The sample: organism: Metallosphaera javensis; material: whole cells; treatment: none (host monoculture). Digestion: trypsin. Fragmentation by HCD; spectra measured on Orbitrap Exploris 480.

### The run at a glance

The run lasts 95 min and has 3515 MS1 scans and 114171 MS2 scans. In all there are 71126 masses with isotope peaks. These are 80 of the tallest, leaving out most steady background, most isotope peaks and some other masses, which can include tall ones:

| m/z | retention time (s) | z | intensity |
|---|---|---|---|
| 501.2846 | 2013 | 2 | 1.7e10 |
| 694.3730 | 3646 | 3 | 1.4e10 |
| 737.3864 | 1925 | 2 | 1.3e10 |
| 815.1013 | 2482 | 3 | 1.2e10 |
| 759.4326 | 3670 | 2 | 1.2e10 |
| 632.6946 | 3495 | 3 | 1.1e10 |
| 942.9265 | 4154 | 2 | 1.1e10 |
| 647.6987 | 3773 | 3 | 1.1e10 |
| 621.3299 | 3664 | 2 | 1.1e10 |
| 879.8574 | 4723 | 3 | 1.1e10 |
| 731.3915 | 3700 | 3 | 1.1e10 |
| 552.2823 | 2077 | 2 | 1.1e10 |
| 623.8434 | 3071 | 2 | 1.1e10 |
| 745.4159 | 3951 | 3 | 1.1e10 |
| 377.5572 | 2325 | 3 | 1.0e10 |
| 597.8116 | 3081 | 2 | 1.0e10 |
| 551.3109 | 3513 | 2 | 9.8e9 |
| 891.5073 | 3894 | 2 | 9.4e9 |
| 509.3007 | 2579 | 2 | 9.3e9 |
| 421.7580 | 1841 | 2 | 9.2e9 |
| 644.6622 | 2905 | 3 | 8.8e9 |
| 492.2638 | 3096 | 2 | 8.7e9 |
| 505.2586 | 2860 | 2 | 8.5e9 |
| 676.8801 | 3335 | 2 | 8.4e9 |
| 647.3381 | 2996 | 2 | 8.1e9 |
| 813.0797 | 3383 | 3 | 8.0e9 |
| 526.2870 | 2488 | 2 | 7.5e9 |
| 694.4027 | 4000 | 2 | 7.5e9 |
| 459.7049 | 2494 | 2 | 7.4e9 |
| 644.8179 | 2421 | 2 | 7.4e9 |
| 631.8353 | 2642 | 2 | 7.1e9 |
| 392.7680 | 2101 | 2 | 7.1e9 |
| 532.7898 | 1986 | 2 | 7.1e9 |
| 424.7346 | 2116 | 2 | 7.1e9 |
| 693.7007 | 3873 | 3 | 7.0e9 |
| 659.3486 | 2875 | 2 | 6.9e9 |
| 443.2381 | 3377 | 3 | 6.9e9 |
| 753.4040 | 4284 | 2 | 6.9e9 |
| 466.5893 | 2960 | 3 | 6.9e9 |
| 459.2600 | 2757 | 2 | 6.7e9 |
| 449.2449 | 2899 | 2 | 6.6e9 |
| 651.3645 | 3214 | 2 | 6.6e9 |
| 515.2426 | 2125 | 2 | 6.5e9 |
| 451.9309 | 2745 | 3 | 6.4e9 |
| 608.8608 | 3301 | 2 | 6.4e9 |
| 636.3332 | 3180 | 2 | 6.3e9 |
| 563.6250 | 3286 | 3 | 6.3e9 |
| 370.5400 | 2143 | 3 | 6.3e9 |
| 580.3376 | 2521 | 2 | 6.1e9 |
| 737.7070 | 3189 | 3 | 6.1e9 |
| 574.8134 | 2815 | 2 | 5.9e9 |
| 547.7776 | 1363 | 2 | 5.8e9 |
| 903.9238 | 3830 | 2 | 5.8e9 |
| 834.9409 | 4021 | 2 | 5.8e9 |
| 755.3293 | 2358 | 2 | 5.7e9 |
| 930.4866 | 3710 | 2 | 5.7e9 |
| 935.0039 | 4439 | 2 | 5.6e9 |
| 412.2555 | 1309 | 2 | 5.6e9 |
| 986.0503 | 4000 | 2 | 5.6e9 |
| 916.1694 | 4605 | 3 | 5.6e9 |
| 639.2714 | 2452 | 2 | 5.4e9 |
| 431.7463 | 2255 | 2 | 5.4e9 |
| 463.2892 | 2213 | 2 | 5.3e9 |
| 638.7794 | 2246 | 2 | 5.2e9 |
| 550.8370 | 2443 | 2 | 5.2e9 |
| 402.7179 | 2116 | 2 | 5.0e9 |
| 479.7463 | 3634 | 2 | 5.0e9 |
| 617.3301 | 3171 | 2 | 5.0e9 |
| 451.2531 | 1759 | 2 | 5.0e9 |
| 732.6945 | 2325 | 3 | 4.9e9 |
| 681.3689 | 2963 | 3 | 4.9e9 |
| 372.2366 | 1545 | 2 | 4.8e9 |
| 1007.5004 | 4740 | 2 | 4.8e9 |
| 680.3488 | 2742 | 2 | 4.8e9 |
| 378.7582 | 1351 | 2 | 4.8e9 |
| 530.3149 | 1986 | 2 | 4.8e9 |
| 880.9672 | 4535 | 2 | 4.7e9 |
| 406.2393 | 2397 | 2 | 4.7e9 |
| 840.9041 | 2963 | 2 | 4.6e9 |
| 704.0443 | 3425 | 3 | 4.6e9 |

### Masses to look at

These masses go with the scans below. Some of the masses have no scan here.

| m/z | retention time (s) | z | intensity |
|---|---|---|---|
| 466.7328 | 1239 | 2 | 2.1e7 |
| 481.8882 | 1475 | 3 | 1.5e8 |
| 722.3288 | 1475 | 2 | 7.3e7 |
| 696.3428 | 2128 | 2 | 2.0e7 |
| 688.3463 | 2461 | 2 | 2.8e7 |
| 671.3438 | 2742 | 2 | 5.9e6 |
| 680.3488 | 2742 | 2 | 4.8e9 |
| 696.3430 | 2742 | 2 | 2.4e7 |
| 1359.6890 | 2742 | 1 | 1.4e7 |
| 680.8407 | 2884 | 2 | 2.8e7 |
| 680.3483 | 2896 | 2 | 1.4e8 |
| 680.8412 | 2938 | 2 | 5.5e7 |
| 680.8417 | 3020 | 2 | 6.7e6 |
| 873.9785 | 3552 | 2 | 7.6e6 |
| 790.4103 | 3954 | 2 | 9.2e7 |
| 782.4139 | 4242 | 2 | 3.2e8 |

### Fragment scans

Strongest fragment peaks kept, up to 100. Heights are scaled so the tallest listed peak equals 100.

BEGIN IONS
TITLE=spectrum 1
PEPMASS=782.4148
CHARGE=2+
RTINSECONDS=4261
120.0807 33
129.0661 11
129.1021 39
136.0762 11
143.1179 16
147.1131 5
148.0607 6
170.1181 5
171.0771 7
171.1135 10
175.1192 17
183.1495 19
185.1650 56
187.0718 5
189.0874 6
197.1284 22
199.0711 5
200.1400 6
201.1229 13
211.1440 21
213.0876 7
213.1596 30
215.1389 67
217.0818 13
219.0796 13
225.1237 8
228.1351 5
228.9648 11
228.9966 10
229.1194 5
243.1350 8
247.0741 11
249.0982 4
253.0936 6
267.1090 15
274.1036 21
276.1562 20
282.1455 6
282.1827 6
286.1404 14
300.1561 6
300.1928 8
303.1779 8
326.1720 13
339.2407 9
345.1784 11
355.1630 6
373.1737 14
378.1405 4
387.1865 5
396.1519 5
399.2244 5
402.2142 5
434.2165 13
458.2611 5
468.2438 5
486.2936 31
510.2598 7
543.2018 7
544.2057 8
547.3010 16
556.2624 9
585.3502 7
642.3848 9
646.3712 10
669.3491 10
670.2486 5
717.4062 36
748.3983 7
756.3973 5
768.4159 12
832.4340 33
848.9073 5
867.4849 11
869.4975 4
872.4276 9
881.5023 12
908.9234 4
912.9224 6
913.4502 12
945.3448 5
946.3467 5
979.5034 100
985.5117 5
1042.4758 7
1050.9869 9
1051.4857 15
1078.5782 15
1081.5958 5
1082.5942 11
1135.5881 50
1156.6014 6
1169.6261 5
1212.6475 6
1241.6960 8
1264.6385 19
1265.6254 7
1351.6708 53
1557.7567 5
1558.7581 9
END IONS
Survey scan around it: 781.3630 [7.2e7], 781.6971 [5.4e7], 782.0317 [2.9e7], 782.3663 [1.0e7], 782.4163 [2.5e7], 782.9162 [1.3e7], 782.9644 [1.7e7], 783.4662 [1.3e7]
Ion assignments:
| m/z | ion |
|---|---|
| 175.12 | y1 |
| 303.18 | y3 |
| 434.22 | y4 |
| 547.30 | y5 |
| 646.37 | y6 |
| 717.41 | y7 |
| 832.43 | y8 |
| 979.50 | y9 |
| 1078.58 | y10 |
| 1135.59 | y11 |
| 1264.64 | y12 |
| 1351.67 | y13 |
| 213.16 | b2 |
| 300.19 | b3 |
| 282.18 | b3-18 |
| 468.24 | b5-18 |
| 185.17 | a2 |
| 274.10 | internal SEG |
| 286.14 | internal EGV |
| 373.17 | internal SEGV |
| 387.19 | internal LSEG |
| 399.22 | internal DAVI |
| 120.08 | immonium F |
Sequence: VLSEGVFDAVIMGAR (firm, 99%)

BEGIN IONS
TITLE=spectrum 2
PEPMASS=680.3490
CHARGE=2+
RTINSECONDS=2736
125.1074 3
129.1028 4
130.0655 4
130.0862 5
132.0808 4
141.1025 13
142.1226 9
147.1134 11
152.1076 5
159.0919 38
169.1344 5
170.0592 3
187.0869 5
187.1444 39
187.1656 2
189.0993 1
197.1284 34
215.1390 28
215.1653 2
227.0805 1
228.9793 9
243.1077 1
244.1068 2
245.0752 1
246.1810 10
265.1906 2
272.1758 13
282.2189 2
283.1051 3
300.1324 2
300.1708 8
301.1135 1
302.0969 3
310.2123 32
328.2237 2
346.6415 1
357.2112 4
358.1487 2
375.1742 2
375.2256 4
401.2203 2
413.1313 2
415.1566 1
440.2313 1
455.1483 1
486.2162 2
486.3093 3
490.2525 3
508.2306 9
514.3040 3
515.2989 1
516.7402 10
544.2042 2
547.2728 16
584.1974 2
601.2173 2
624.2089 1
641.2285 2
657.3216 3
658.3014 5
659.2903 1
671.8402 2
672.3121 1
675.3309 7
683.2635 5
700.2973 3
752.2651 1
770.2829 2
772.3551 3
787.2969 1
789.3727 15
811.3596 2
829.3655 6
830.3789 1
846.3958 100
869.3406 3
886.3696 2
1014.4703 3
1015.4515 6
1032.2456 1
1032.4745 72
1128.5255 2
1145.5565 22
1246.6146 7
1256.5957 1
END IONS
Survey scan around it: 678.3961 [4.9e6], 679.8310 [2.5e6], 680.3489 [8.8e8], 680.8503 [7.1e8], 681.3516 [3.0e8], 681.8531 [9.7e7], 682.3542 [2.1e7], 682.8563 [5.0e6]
Ion assignments:
| m/z | ion |
|---|---|
| 147.11 | y1 |
| 246.18 | y2 |
| 375.23 | y3 |
| 490.25 | y4 |
| 547.27 | y5 |
| 675.33 | y6 |
| 789.37 | y7 |
| 846.40 | y8 |
| 1032.47 | y9 |
| 516.74 | y9(2+) |
| 1145.56 | y10 |
| 1246.61 | y11 |
| 215.14 | b2 |
| 328.22 | b3 |
| 514.30 | b4 |
| 129.10 | y1-18 |
| 130.09 | y1-17 |
| 357.21 | y3-18 |
| 657.32 | y6-18 |
| 658.30 | y6-17 |
| 772.36 | y7-17 |
| 829.37 | y8-17 |
| 1014.47 | y9-18 |
| 1015.45 | y9-17 |
| 508.23 | y9-17(2+) |
| 1128.53 | y10-17 |
| 197.13 | b2-18 |
| 310.21 | b3-18 |
| 187.14 | a2 |
| 486.31 | a4 |
| 671.84 | p-17(2+) |
| 243.11 | internal NQ |
| 244.11 | internal WG |
| 245.08 | internal DE |
| 272.18 | internal LW-28 |
| 300.13 | internal GNQ |
| 300.17 | internal LW |
| 301.11 | internal QGD |
| 302.10 | internal GDE |
| 358.15 | internal WGN |
| 401.22 | internal TLW |
| 415.16 | internal NQGD |
| 159.09 | immonium W |
Sequence: LTLWGNQGDEVK (firm, 99%)

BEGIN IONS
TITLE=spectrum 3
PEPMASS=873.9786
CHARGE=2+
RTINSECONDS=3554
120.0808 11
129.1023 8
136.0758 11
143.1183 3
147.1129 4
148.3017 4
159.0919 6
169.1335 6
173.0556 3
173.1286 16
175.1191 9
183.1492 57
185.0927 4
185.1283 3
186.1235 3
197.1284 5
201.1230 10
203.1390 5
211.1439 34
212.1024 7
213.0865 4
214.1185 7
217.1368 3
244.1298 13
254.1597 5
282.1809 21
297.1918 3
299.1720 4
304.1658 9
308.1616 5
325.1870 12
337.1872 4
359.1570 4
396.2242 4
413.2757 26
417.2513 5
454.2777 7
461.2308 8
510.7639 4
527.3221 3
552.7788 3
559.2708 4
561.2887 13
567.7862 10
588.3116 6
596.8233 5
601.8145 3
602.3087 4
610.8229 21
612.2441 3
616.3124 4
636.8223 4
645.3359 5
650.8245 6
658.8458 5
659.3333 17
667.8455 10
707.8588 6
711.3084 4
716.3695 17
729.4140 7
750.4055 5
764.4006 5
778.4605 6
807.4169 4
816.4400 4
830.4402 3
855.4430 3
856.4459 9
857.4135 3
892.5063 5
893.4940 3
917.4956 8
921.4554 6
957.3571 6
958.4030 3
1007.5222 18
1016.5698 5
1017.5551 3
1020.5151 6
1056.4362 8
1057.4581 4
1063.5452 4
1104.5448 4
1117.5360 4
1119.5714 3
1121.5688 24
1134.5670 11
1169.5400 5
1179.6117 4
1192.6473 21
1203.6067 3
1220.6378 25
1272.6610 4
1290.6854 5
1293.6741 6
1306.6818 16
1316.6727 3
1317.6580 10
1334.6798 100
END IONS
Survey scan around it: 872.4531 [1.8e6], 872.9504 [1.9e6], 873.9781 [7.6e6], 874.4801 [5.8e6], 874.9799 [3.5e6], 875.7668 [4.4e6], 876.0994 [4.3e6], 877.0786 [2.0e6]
Ion assignments:
| m/z | ion |
|---|---|
| 203.14 | y2 |
| 413.28 | y4 |
| 527.32 | y5 |
| 1293.67 | y12 |
| 201.12 | b2 |
| 454.28 | b4 |
| 778.46 | b7 |
| 892.51 | b8 |
| 1007.52 | b9 |
| 1121.57 | b10 |
| 561.29 | b10(2+) |
| 1220.64 | b11 |
| 610.82 | b11(2+) |
| 1334.68 | b12 |
| 667.85 | b12(2+) |
| 716.37 | b13(2+) |
| 185.13 | y2-18 |
| 1104.54 | b10-17 |
| 552.78 | b10-17(2+) |
| 1203.61 | b11-17 |
| 601.81 | b11-18(2+) |
| 602.31 | b11-17(2+) |
| 1316.67 | b12-18 |
| 1317.66 | b12-17 |
| 659.33 | b12-17(2+) |
| 707.86 | b13-17(2+) |
| 764.40 | b14-17(2+) |
| 173.13 | a2 |
| 1192.65 | a11 |
| 1306.68 | a12 |
| 183.15 | internal LP-28 |
| 186.12 | internal NV-28 |
| 211.14 | internal LP |
| 212.10 | internal PN |
| 214.12 | internal NV |
| 254.16 | internal PR |
| 282.18 | internal PIA |
| 325.19 | internal PNI |
| 396.22 | internal NPIA |
Sequence: SLPRPNINDNVNPIAL (firm, 99%)

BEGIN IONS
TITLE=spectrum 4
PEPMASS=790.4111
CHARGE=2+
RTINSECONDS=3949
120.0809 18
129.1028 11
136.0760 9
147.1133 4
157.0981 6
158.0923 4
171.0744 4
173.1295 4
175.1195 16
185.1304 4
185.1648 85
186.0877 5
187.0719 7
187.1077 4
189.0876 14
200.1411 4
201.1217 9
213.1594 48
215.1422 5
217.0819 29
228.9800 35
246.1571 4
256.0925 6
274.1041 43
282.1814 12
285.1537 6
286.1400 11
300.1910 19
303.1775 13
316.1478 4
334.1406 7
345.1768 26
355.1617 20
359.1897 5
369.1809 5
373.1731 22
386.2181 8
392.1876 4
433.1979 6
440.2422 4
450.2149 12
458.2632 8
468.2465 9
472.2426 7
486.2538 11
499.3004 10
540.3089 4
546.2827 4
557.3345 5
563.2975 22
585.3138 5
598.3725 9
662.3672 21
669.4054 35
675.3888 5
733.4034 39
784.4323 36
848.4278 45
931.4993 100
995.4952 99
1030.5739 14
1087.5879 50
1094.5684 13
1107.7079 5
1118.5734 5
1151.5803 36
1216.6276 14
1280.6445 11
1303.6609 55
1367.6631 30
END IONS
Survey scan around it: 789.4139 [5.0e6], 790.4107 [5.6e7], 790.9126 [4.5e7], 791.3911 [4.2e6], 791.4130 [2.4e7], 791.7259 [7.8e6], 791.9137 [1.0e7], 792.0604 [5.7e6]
Against scan 1, the neutral mass is about 15.99 Da heavier. Recurring here: that scan's b2, b3, y1 and y3. Shifted by that mass: scan 1's y4 to 450.21, y5 to 563.30, y6 to 662.37, y7 to 733.40, y8 to 848.43.
Ion assignments:
| m/z | ion |
|---|---|
| 175.12 | y1 |
| 246.16 | y2 |
| 303.18 | y3 |
| 450.21 | y4 |
| 563.30 | y5 |
| 662.37 | y6 |
| 733.40 | y7 |
| 848.43 | y8 |
| 995.50 | y9 |
| 1094.57 | y10 |
| 1151.58 | y11 |
| 1280.64 | y12 |
| 1367.66 | y13 |
| 213.16 | b2 |
| 300.19 | b3 |
| 486.25 | b5 |
| 585.31 | b6 |
| 158.09 | y1-17 |
| 386.22 | y4-64 |
| 499.30 | y5-64 |
| 669.41 | y7-64 |
| 784.43 | y8-64 |
| 931.50 | y9-64 |
| 1030.57 | y10-64 |
| 1087.59 | y11-64 |
| 1216.63 | y12-64 |
| 1303.66 | y13-64 |
| 282.18 | b3-18 |
| 468.25 | b5-18 |
| 185.16 | a2 |
| 458.26 | a5 |
| 129.10 | internal GV-28 |
| 157.10 | internal GV |
| 173.13 | internal LS-28 |
| 187.07 | internal EG |
| 189.09 | internal SE-28 |
| 201.12 | internal LS |
| 217.08 | internal SE |
| 256.09 | internal SEG-18 |
| 274.10 | internal SEG |
| 286.14 | internal EGV |
| 334.14 | internal FDA |
| 373.17 | internal SEGV |
| 120.08 | immonium F |
Sequence: VLSEGVFDAVIM(ox)GAR (firm, 99%)

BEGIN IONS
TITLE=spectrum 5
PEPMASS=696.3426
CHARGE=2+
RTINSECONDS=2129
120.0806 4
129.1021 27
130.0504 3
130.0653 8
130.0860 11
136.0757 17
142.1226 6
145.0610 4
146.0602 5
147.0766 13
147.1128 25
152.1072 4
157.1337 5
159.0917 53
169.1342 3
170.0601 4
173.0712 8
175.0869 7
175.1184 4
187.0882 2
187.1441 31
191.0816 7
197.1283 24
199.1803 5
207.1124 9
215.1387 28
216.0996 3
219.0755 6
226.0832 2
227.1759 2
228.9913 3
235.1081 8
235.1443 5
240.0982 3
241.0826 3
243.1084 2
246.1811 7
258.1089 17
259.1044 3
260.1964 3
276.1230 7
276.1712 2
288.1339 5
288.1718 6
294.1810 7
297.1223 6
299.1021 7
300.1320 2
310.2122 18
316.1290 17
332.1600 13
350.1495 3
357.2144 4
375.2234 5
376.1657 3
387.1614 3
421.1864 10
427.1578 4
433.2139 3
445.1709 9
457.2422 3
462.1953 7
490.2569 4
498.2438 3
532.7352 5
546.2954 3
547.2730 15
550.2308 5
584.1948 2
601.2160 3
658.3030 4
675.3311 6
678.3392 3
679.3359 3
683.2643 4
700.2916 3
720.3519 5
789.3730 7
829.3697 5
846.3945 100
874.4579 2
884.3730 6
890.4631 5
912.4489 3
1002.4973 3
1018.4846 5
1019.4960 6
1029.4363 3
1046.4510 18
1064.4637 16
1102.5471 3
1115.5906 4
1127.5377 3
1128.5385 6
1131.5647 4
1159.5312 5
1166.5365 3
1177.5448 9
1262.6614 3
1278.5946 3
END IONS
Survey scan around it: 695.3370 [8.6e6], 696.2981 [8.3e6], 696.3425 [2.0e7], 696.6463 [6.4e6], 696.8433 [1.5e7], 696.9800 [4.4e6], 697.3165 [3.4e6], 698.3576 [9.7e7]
Relative to scan 2, this peptide measures about 31.99 Da heavier. Recurring here: that scan's b2, y1, y2, y3, y5, y6, y7 and y8. Moved by the same mass, divided by the ion's charge: that scan's b4 to 546.30, y9 to 1064.46, y9(2+) to 532.74, y10 to 1177.54, y11 to 1278.59.
Ion assignments:
| m/z | ion |
|---|---|
| 147.11 | y1 |
| 246.18 | y2 |
| 375.22 | y3 |
| 547.27 | y5 |
| 675.33 | y6 |
| 789.37 | y7 |
| 846.39 | y8 |
| 1064.46 | y9 |
| 532.74 | y9(2+) |
| 1177.54 | y10 |
| 1278.59 | y11 |
| 215.14 | b2 |
| 546.30 | b4 |
| 129.10 | y1-18 |
| 130.09 | y1-17 |
| 357.21 | y3-18 |
| 658.30 | y6-17 |
| 829.37 | y8-17 |
| 1046.45 | y9-18 |
| 1159.53 | y10-18 |
| 197.13 | b2-18 |
| 310.21 | b3-18 |
| 187.14 | a2 |
| 243.11 | internal NQ |
| 300.13 | internal GNQ |
| 332.16 | internal LW(diox) |
| 159.09 | immonium W |
Sequence: LTLW(diox)GNQGDEVK (good, 90%)

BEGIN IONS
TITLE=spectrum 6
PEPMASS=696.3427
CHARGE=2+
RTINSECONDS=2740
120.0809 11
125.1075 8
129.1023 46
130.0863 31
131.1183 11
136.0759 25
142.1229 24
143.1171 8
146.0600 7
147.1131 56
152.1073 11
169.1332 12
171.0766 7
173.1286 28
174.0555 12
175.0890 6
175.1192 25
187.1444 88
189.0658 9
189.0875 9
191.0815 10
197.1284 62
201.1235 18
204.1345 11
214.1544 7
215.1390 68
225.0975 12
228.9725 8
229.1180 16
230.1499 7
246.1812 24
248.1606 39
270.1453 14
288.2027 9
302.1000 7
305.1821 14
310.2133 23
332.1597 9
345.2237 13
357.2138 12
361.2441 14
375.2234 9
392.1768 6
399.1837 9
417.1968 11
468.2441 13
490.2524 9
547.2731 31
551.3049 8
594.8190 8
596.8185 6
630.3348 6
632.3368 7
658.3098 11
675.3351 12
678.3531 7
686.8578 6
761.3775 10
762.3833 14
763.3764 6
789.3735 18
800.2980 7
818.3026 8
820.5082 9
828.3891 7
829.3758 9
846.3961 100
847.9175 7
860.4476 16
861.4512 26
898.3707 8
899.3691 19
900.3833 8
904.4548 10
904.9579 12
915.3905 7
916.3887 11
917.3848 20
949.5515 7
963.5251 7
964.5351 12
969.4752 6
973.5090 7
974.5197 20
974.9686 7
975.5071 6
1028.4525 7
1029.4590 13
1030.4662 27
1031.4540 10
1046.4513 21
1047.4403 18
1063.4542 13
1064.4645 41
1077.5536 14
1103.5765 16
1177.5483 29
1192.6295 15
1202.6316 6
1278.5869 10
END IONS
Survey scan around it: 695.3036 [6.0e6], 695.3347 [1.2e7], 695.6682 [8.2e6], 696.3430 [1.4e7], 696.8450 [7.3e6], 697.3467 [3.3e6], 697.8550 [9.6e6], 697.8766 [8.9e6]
The same precursor as scan 5, but 10 min later. Recurring here: that scan's y3, y5, y6, y7, y8, y9, y10 and y11.
Ion assignments:
| m/z | ion |
|---|---|
| 147.11 | y1 |
| 246.18 | y2 |
| 375.22 | y3 |
| 490.25 | y4 |
| 547.27 | y5 |
| 675.34 | y6 |
| 789.37 | y7 |
| 846.40 | y8 |
| 1064.46 | y9 |
| 1177.55 | y10 |
| 1278.59 | y11 |
| 215.14 | b2 |
| 129.10 | y1-18 |
| 130.09 | y1-17 |
| 357.21 | y3-18 |
| 658.31 | y6-17 |
| 829.38 | y8-17 |
| 1046.45 | y9-18 |
| 1047.44 | y9-17 |
| 197.13 | b2-18 |
| 310.21 | b3-18 |
| 828.39 | b7-17 |
| 187.14 | a2 |
| 201.12 | internal EV-28 |
| 229.12 | internal EV |
| 302.10 | internal GDE |
| 332.16 | internal LW(diox) |
Sequence: LTLW(diox)GNQGDEVK (good, 90%)

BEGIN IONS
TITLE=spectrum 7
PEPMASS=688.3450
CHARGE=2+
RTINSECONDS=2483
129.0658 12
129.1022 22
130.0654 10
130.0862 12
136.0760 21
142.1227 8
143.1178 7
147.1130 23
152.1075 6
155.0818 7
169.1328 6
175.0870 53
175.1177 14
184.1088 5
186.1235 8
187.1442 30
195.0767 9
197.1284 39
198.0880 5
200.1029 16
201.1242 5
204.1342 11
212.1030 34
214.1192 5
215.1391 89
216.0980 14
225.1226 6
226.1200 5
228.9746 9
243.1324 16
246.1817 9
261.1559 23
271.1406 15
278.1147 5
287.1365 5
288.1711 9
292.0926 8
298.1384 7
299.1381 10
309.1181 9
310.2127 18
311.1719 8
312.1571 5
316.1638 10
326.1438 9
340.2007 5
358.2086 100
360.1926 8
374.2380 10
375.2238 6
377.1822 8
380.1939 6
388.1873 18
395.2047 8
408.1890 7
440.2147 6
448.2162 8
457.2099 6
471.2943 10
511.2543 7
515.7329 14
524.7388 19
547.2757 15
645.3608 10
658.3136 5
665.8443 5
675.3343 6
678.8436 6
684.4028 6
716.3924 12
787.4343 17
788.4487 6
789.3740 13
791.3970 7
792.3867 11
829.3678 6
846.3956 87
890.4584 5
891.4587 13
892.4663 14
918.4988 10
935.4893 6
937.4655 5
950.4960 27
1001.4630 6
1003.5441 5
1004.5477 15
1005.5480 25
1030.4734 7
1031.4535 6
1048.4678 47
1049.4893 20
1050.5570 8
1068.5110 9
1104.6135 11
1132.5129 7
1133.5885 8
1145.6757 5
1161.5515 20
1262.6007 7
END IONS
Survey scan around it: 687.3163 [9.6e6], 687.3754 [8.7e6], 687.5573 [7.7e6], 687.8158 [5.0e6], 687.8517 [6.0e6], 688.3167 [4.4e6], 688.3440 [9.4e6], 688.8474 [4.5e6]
Against scan 2, the neutral mass is about 15.99 Da heavier. Recurring here: that scan's b2, y1, y2, y3, y5, y6, y7 and y8. Shifted by that mass, divided by the ion's charge: that scan's y9 to 1048.47, y9(2+) to 524.74, y10 to 1161.55, y11 to 1262.60.
Ion assignments:
| m/z | ion |
|---|---|
| 147.11 | y1 |
| 246.18 | y2 |
| 375.22 | y3 |
| 547.28 | y5 |
| 675.33 | y6 |
| 789.37 | y7 |
| 846.40 | y8 |
| 1048.47 | y9 |
| 524.74 | y9(2+) |
| 1161.55 | y10 |
| 1262.60 | y11 |
| 215.14 | b2 |
| 1001.46 | b9 |
| 129.10 | y1-18 |
| 130.09 | y1-17 |
| 829.37 | y8-17 |
| 515.73 | y9-18(2+) |
| 197.13 | b2-18 |
| 310.21 | b3-18 |
| 187.14 | a2 |
Sequence: LTLW(ox)GNQGDEVK (good, 90%)

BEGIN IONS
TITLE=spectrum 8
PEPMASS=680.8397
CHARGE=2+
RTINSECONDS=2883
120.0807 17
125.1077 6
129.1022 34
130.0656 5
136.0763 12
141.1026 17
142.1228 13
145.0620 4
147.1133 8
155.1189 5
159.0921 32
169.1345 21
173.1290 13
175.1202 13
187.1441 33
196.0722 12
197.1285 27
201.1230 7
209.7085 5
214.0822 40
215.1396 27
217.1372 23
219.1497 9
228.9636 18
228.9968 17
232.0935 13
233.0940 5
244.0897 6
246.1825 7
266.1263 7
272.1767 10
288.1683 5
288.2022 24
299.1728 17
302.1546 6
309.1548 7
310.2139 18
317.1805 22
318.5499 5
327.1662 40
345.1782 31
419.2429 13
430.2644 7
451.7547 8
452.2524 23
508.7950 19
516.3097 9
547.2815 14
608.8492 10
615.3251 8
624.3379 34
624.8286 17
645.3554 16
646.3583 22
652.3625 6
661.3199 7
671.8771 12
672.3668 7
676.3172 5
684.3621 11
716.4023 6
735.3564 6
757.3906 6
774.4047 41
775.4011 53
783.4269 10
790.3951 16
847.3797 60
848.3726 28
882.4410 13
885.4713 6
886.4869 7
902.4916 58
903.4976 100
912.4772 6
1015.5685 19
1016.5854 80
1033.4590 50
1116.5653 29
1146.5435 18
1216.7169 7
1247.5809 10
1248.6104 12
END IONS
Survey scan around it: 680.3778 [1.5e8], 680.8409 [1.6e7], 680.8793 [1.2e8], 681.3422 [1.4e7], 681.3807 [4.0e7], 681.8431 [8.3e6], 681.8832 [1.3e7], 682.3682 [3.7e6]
Compared with scan 2, the neutral mass is about 0.98 Da heavier. The peaks in common include scan 2's b2, y1, y2 and y5. Moved by the same mass: scan 2's y6 to 676.32, y8 to 847.38, y9 to 1033.46, y10 to 1146.54, y11 to 1247.58.
Ion assignments:
| m/z | ion |
|---|---|
| 147.11 | y1 |
| 246.18 | y2 |
| 547.28 | y5 |
| 676.32 | y6 |
| 847.38 | y8 |
| 1033.46 | y9 |
| 1146.54 | y10 |
| 1247.58 | y11 |
| 215.14 | b2 |
| 129.10 | y1-18 |
| 197.13 | b2-18 |
| 310.21 | b3-18 |
| 187.14 | a2 |
| 159.09 | immonium W |
Sequence: LTLWGNQ(deam)GDEVK (good, 95%); or LTLWGN(deam)QGDEVK (speculative, 5%)

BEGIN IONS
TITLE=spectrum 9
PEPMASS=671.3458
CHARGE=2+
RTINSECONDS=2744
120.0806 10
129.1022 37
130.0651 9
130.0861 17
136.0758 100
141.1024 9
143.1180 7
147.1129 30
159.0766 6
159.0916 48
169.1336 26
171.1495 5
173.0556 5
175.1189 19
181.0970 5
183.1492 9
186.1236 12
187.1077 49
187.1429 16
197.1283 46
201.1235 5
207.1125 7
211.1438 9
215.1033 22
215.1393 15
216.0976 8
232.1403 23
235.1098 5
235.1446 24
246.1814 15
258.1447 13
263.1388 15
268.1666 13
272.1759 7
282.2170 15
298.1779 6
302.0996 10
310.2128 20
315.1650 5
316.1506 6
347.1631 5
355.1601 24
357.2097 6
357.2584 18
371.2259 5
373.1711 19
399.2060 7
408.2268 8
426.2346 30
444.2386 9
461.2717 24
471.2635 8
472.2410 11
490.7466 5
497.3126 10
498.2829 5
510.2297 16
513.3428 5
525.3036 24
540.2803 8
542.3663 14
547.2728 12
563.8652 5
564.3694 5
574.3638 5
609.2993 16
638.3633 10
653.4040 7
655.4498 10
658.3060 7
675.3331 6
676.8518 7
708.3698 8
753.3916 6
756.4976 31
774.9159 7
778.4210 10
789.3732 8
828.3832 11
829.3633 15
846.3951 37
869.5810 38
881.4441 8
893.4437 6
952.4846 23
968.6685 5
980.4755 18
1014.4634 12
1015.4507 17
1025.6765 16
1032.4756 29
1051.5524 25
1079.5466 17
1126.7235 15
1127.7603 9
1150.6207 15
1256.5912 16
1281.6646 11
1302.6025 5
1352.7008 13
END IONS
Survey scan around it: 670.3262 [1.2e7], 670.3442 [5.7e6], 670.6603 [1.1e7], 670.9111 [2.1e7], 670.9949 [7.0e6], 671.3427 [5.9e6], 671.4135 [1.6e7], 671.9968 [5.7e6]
Relative to scan 2, this peptide measures about 18.01 Da lighter. Recurring here: scan 2's y1, y2, y5, y6, y7, y8 and y9. Moved by the same mass: scan 2's b2 to 197.13, b3 to 310.21.
Ion assignments:
| m/z | ion |
|---|---|
| 147.11 | y1 |
| 246.18 | y2 |
| 547.27 | y5 |
| 675.33 | y6 |
| 789.37 | y7 |
| 846.40 | y8 |
| 1032.48 | y9 |
| 197.13 | b2 |
| 310.21 | b3 |
| 129.10 | y1-18 |
| 130.09 | y1-17 |
| 357.21 | y3-18 |
| 472.24 | y4-18 |
| 658.31 | y6-17 |
| 828.38 | y8-18 |
| 829.36 | y8-17 |
| 1014.46 | y9-18 |
| 1015.45 | y9-17 |
| 169.13 | a2 |
| 282.22 | a3 |
| 302.10 | internal GDE |
| 159.09 | immonium W |
Sequence: LT(-h2o)LWGNQGDEVK (fair, 65%); or something unlisted (speculative, 35%)

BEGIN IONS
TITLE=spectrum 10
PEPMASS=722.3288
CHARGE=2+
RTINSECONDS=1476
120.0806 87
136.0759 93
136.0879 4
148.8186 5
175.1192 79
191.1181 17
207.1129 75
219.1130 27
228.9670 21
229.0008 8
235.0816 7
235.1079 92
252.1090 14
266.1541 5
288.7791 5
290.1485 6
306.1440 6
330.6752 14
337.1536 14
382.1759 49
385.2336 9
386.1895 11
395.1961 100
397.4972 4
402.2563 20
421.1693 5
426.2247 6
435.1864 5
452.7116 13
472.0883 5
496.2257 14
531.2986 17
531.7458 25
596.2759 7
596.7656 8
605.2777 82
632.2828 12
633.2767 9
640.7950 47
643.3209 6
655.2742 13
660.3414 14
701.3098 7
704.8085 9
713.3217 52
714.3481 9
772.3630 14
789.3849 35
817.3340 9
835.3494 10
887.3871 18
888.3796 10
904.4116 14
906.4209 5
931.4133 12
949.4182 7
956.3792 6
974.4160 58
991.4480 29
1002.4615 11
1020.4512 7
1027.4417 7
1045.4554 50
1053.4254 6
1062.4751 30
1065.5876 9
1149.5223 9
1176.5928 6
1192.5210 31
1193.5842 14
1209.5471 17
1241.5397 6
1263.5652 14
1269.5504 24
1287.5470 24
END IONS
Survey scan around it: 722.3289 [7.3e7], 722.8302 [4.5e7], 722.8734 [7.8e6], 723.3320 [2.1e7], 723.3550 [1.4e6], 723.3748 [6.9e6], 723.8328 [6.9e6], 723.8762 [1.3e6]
Ion assignments:
| m/z | ion |
|---|---|
| 175.12 | y1 |
| 402.26 | y3 |
| 531.30 | y4 |
| 660.34 | y5 |
| 789.38 | y6 |
| 395.20 | y6(2+) |
| 904.41 | y7 |
| 452.71 | y7(2+) |
| 991.45 | y8 |
| 496.23 | y8(2+) |
| 1062.48 | y9 |
| 531.75 | y9(2+) |
| 1209.55 | y10 |
| 605.28 | y10(2+) |
| 640.80 | y11(2+) |
| 235.11 | b2 |
| 382.18 | b3 |
| 655.27 | b6 |
| 1269.55 | b11 |
| 385.23 | y3-17 |
| 643.32 | y5-17 |
| 772.36 | y6-17 |
| 386.19 | y6-18(2+) |
| 887.39 | y7-17 |
| 974.42 | y8-17 |
| 1045.46 | y9-17 |
| 1192.52 | y10-17 |
| 596.28 | y10-18(2+) |
| 596.77 | y10-17(2+) |
| 1263.57 | y11-17 |
| 632.28 | y11-17(2+) |
| 207.11 | a2 |
| 1241.54 | a11 |
| 713.32 | p-18(2+) |
| 191.12 | internal AF-28 |
| 219.11 | internal AF |
| 290.15 | internal AFA |
| 306.14 | internal FAS |
| 421.17 | internal FASD |
| 120.08 | immonium F |
| 136.08 | immonium Y |
Sequence: YAFASDEEEARR (firm, 99%)

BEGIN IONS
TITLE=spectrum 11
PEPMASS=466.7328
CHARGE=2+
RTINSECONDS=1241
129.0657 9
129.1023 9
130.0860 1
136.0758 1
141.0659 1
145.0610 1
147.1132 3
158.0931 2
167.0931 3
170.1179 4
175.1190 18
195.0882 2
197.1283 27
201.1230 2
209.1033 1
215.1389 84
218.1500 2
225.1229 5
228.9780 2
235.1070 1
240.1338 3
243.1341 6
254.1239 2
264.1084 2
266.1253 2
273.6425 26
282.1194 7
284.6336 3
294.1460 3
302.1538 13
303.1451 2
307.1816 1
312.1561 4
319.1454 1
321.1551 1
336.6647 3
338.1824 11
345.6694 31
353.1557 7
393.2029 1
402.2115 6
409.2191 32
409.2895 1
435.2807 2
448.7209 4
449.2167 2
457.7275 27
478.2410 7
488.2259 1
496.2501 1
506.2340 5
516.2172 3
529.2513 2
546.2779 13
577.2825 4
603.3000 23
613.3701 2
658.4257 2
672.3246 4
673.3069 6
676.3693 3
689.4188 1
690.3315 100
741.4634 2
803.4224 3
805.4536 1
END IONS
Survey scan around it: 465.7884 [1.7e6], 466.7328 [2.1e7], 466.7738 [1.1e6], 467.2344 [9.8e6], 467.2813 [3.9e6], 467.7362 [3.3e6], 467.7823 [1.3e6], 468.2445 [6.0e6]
Ion assignments:
| m/z | ion |
|---|---|
| 175.12 | y1 |
| 338.18 | y2 |
| 409.22 | y3 |
| 546.28 | y4 |
| 273.64 | y4(2+) |
| 603.30 | y5 |
| 302.15 | y5(2+) |
| 690.33 | y6 |
| 345.67 | y6(2+) |
| 803.42 | y7 |
| 402.21 | y7(2+) |
| 243.13 | b2 |
| 158.09 | y1-17 |
| 321.16 | y2-17 |
| 529.25 | y4-17 |
| 672.32 | y6-18 |
| 673.31 | y6-17 |
| 336.66 | y6-18(2+) |
| 393.20 | y7-18(2+) |
| 225.12 | b2-18 |
| 312.16 | b3-18 |
| 506.23 | b5-18 |
| 215.14 | a2 |
| 457.73 | p-18(2+) |
| 145.06 | internal SG |
| 167.09 | internal GH-28 |
| 195.09 | internal GH |
| 201.12 | internal IS |
| 209.10 | internal HA |
| 235.11 | internal AY |
| 264.11 | internal SGH-18 |
| 266.13 | internal GHA |
| 282.12 | internal SGH |
| 353.16 | internal SGHA |
| 136.08 | immonium Y |
Sequence: EISGHAYR (firm, 99%)

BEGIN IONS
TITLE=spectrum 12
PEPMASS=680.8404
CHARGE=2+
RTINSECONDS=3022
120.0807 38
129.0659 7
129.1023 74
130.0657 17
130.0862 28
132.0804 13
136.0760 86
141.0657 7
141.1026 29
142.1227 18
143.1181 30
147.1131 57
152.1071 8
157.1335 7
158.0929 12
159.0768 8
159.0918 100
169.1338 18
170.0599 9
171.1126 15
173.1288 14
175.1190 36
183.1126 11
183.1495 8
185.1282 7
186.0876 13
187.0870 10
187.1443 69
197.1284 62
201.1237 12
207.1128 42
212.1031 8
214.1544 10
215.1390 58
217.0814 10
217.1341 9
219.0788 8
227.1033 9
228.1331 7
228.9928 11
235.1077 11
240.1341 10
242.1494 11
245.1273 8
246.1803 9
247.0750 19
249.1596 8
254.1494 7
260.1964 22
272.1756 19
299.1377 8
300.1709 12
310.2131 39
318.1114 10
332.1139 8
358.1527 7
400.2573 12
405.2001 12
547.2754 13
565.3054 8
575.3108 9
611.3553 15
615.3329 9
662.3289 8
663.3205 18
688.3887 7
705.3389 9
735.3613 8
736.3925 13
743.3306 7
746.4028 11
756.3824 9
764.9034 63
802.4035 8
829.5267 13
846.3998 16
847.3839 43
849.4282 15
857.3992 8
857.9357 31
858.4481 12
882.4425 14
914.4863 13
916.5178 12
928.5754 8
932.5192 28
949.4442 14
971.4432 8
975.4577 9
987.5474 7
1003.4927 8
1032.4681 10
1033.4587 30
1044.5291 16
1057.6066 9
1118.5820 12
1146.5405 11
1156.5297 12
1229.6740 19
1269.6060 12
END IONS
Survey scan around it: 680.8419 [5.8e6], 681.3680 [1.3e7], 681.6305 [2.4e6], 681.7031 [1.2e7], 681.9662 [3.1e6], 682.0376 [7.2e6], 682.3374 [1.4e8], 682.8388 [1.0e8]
The same precursor as scan 8, but 2 min later. A modification may sit on another residue here, which would move the fragments between the two sites. The peaks in common include scan 8's b2, y1, y2, y5, y8, y9 and y10.
Ion assignments:
| m/z | ion |
|---|---|
| 147.11 | y1 |
| 246.18 | y2 |
| 547.28 | y5 |
| 847.38 | y8 |
| 1033.46 | y9 |
| 1146.54 | y10 |
| 215.14 | b2 |
| 129.10 | y1-18 |
| 130.09 | y1-17 |
| 197.13 | b2-18 |
| 310.21 | b3-18 |
| 187.14 | a2 |
| 159.09 | immonium W |
Sequence: LTLWGN(deam)QGDEVK (tentative, 55%); or LTLWGNQ(deam)GDEVK (tentative, 45%)

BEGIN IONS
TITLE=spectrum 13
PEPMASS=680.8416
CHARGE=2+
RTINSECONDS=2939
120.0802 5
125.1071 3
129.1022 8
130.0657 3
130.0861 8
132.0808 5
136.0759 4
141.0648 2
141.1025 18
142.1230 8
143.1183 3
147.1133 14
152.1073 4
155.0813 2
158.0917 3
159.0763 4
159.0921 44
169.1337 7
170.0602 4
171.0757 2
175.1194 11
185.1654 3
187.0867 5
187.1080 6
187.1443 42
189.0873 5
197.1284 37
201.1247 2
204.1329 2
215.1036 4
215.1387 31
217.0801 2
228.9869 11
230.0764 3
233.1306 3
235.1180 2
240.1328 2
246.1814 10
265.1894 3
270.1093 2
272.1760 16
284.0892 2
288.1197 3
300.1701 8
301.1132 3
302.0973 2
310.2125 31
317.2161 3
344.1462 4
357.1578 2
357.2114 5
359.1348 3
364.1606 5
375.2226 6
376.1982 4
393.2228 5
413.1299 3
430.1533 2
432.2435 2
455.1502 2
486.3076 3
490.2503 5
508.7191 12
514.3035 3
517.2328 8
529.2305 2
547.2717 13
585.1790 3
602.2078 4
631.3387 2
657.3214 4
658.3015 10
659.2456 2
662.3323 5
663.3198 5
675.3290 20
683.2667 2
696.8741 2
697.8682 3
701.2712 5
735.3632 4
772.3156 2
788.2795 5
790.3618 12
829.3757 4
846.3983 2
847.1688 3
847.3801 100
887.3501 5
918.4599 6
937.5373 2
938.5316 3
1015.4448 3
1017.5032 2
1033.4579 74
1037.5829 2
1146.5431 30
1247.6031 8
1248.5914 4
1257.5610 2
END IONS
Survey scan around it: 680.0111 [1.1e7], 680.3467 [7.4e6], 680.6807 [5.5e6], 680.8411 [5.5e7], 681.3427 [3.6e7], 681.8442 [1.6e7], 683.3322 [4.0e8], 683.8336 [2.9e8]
The same precursor as scan 8. A modification may sit on another residue here, which would move the fragments between the two sites. Shared peaks include that scan's b2, y1, y2, y5, y8, y9 and y10.
Ion assignments:
| m/z | ion |
|---|---|
| 147.11 | y1 |
| 246.18 | y2 |
| 375.22 | y3 |
| 490.25 | y4 |
| 547.27 | y5 |
| 675.33 | y6 |
| 790.36 | y7 |
| 847.38 | y8 |
| 1033.46 | y9 |
| 517.23 | y9(2+) |
| 1146.54 | y10 |
| 215.14 | b2 |
| 514.30 | b4 |
| 129.10 | y1-18 |
| 130.09 | y1-17 |
| 357.21 | y3-18 |
| 657.32 | y6-18 |
| 658.30 | y6-17 |
| 829.38 | y8-18 |
| 1015.44 | y9-18 |
| 508.72 | y9-17(2+) |
| 197.13 | b2-18 |
| 310.21 | b3-18 |
| 187.14 | a2 |
| 486.31 | a4 |
| 272.18 | internal LW-28 |
| 284.09 | internal GDE-18 |
| 300.17 | internal LW |
| 301.11 | internal GN(deam)Q |
| 302.10 | internal GDE |
| 344.15 | internal DEV |
| 359.13 | internal WGN(deam) |
| 159.09 | immonium W |
Sequence: LTLWGN(deam)QGDEVK (firm, 99%)

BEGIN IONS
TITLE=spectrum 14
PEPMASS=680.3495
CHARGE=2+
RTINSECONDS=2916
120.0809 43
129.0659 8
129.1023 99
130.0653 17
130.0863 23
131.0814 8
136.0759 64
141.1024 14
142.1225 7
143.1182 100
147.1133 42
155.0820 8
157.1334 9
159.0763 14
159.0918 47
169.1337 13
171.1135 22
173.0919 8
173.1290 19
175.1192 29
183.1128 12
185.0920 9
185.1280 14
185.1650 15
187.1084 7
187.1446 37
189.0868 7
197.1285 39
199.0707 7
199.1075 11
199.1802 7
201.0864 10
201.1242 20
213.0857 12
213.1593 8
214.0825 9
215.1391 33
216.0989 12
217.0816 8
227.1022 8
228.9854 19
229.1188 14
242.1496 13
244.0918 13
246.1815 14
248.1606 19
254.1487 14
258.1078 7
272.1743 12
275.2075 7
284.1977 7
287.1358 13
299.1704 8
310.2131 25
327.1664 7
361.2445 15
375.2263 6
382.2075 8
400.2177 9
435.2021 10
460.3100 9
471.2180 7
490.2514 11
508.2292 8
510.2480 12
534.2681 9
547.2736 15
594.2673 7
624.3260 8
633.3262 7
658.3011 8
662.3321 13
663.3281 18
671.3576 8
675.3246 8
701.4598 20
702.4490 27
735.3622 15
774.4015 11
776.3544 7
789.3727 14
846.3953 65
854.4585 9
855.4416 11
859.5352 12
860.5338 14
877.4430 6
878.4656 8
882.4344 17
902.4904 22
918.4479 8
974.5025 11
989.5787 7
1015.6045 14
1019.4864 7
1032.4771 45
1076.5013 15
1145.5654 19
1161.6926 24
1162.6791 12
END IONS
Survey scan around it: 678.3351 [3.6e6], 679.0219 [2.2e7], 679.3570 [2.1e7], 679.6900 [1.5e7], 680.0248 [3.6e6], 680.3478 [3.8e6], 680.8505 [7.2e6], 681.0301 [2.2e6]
Same precursor as scan 2, but 3 min later. Shared peaks include scan 2's y2, y3, y4, y5, y7, y8, y9 and y10.
Ion assignments:
| m/z | ion |
|---|---|
| 147.11 | y1 |
| 246.18 | y2 |
| 375.23 | y3 |
| 490.25 | y4 |
| 547.27 | y5 |
| 789.37 | y7 |
| 846.40 | y8 |
| 1032.48 | y9 |
| 1145.57 | y10 |
| 215.14 | b2 |
| 129.10 | y1-18 |
| 130.09 | y1-17 |
| 658.30 | y6-17 |
| 508.23 | y9-17(2+) |
| 197.13 | b2-18 |
| 310.21 | b3-18 |
| 187.14 | a2 |
| 159.09 | immonium W |
Sequence: LTLWGNQGDEVK (firm, 99%)

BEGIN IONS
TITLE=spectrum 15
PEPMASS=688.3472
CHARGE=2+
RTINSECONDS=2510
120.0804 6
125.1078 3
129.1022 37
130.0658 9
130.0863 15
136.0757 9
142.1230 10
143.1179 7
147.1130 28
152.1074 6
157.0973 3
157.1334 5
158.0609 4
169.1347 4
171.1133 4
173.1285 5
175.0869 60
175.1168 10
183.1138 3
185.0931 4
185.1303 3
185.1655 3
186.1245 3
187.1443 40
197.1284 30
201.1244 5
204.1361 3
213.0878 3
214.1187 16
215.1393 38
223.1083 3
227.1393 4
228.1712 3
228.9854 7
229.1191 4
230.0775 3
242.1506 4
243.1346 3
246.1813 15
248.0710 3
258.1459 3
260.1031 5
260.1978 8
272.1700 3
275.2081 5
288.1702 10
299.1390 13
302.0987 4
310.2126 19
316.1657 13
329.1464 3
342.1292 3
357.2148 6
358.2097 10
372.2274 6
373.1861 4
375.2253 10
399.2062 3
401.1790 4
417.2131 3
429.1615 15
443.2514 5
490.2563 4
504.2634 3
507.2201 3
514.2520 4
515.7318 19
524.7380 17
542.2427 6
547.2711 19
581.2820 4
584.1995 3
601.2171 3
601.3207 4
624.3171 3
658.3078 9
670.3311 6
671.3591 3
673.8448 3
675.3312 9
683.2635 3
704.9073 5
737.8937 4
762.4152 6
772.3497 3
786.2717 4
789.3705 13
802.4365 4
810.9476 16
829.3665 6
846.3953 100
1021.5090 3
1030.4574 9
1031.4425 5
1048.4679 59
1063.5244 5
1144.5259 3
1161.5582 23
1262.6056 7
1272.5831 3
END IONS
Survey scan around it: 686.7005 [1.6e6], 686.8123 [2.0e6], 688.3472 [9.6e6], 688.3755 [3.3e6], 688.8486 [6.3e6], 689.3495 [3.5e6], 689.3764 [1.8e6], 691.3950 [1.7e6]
Same precursor as scan 7 and at about the same time. The peaks in common include that scan's y5, y6, y7, y8, y9, y9(2+), y10 and y11.
Ion assignments:
| m/z | ion |
|---|---|
| 147.11 | y1 |
| 246.18 | y2 |
| 375.23 | y3 |
| 490.26 | y4 |
| 547.27 | y5 |
| 675.33 | y6 |
| 789.37 | y7 |
| 846.40 | y8 |
| 1048.47 | y9 |
| 524.74 | y9(2+) |
| 1161.56 | y10 |
| 581.28 | y10(2+) |
| 1262.61 | y11 |
| 215.14 | b2 |
| 129.10 | y1-18 |
| 130.09 | y1-17 |
| 228.17 | y2-18 |
| 357.21 | y3-18 |
| 658.31 | y6-17 |
| 772.35 | y7-17 |
| 829.37 | y8-17 |
| 1030.46 | y9-18 |
| 1031.44 | y9-17 |
| 515.73 | y9-18(2+) |
| 1144.53 | y10-17 |
| 197.13 | b2-18 |
| 310.21 | b3-18 |
| 187.14 | a2 |
| 201.12 | internal EV-28 |
| 229.12 | internal EV |
| 260.10 | internal W(ox)G |
| 288.17 | internal LW(ox)-28 |
| 302.10 | internal GDE |
| 316.17 | internal LW(ox) |
| 373.19 | internal LW(ox)G |
| 399.21 | internal TLW(ox)-18 |
| 417.21 | internal TLW(ox) |
Sequence: LTLW(ox)GNQGDEVK (good, 90%)

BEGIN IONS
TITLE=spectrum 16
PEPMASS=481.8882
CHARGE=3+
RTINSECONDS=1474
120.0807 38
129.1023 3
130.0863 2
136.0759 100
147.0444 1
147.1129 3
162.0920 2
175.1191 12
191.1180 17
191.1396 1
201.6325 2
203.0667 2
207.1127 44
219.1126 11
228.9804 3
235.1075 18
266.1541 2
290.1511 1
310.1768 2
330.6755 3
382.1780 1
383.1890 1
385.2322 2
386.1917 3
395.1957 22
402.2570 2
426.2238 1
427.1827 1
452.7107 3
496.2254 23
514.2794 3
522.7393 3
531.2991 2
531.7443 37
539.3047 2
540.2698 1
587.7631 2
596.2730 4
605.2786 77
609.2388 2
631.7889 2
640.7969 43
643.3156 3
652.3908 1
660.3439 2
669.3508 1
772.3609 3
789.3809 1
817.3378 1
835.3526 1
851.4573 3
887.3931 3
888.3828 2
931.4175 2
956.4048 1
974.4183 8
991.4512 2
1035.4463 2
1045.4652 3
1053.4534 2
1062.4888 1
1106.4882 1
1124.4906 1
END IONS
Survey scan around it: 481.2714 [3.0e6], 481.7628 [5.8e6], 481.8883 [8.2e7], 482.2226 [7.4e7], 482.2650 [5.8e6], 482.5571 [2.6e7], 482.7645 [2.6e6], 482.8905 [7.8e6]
The same neutral mass as scan 10, at another charge and at about the same time. The peaks in common include that scan's y6(2+), y7(2+), y8, y8(2+), y9, y9(2+), y10(2+) and y11(2+).
Ion assignments:
| m/z | ion |
|---|---|
| 175.12 | y1 |
| 402.26 | y3 |
| 201.63 | y3(2+) |
| 531.30 | y4 |
| 266.15 | y4(2+) |
| 660.34 | y5 |
| 330.68 | y5(2+) |
| 789.38 | y6 |
| 395.20 | y6(2+) |
| 452.71 | y7(2+) |
| 991.45 | y8 |
| 496.23 | y8(2+) |
| 1062.49 | y9 |
| 531.74 | y9(2+) |
| 605.28 | y10(2+) |
| 640.80 | y11(2+) |
| 235.11 | b2 |
| 382.18 | b3 |
| 385.23 | y3-17 |
| 514.28 | y4-17 |
| 643.32 | y5-17 |
| 772.36 | y6-17 |
| 386.19 | y6-18(2+) |
| 887.39 | y7-17 |
| 974.42 | y8-17 |
| 1045.47 | y9-17 |
| 522.74 | y9-18(2+) |
| 596.27 | y10-18(2+) |
| 631.79 | y11-18(2+) |
| 207.11 | a2 |
| 191.12 | internal AF-28 |
| 203.07 | internal SD |
| 219.11 | internal AF |
| 290.15 | internal AFA |
| 120.08 | immonium F |
| 136.08 | immonium Y |
Sequence: YAFASDEEEARR (firm, 99%)
Likely co-fragmented peptide: NHQNDLAILNHR, charge 3, m/z 482.25; its peaks: y3 426.22, y4 539.30, b5 609.24, y5 652.39

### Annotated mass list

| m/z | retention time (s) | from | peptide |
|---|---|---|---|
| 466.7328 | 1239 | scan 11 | EISGHAYR |
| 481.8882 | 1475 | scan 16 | YAFASDEEEARR |
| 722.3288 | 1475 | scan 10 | YAFASDEEEARR |
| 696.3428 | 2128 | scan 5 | LTLW(diox)GNQGDEVK |
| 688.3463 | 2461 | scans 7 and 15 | LTLW(ox)GNQGDEVK |
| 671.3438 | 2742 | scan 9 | LT(-h2o)LWGNQGDEVK (uncertain) |
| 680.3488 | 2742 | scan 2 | LTLWGNQGDEVK |
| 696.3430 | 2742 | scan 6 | LTLW(diox)GNQGDEVK |
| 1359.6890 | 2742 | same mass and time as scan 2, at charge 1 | LTLWGNQGDEVK |
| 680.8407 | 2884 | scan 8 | LTLWGNQ(deam)GDEVK (site uncertain) |
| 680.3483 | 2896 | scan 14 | LTLWGNQGDEVK |
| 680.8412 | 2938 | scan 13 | LTLWGN(deam)QGDEVK |
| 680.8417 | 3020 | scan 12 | LTLWGN(deam)QGDEVK (site uncertain) |
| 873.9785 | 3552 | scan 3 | SLPRPNINDNVNPIAL |
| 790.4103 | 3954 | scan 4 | VLSEGVFDAVIM(ox)GAR |
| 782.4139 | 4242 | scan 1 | VLSEGVFDAVIMGAR |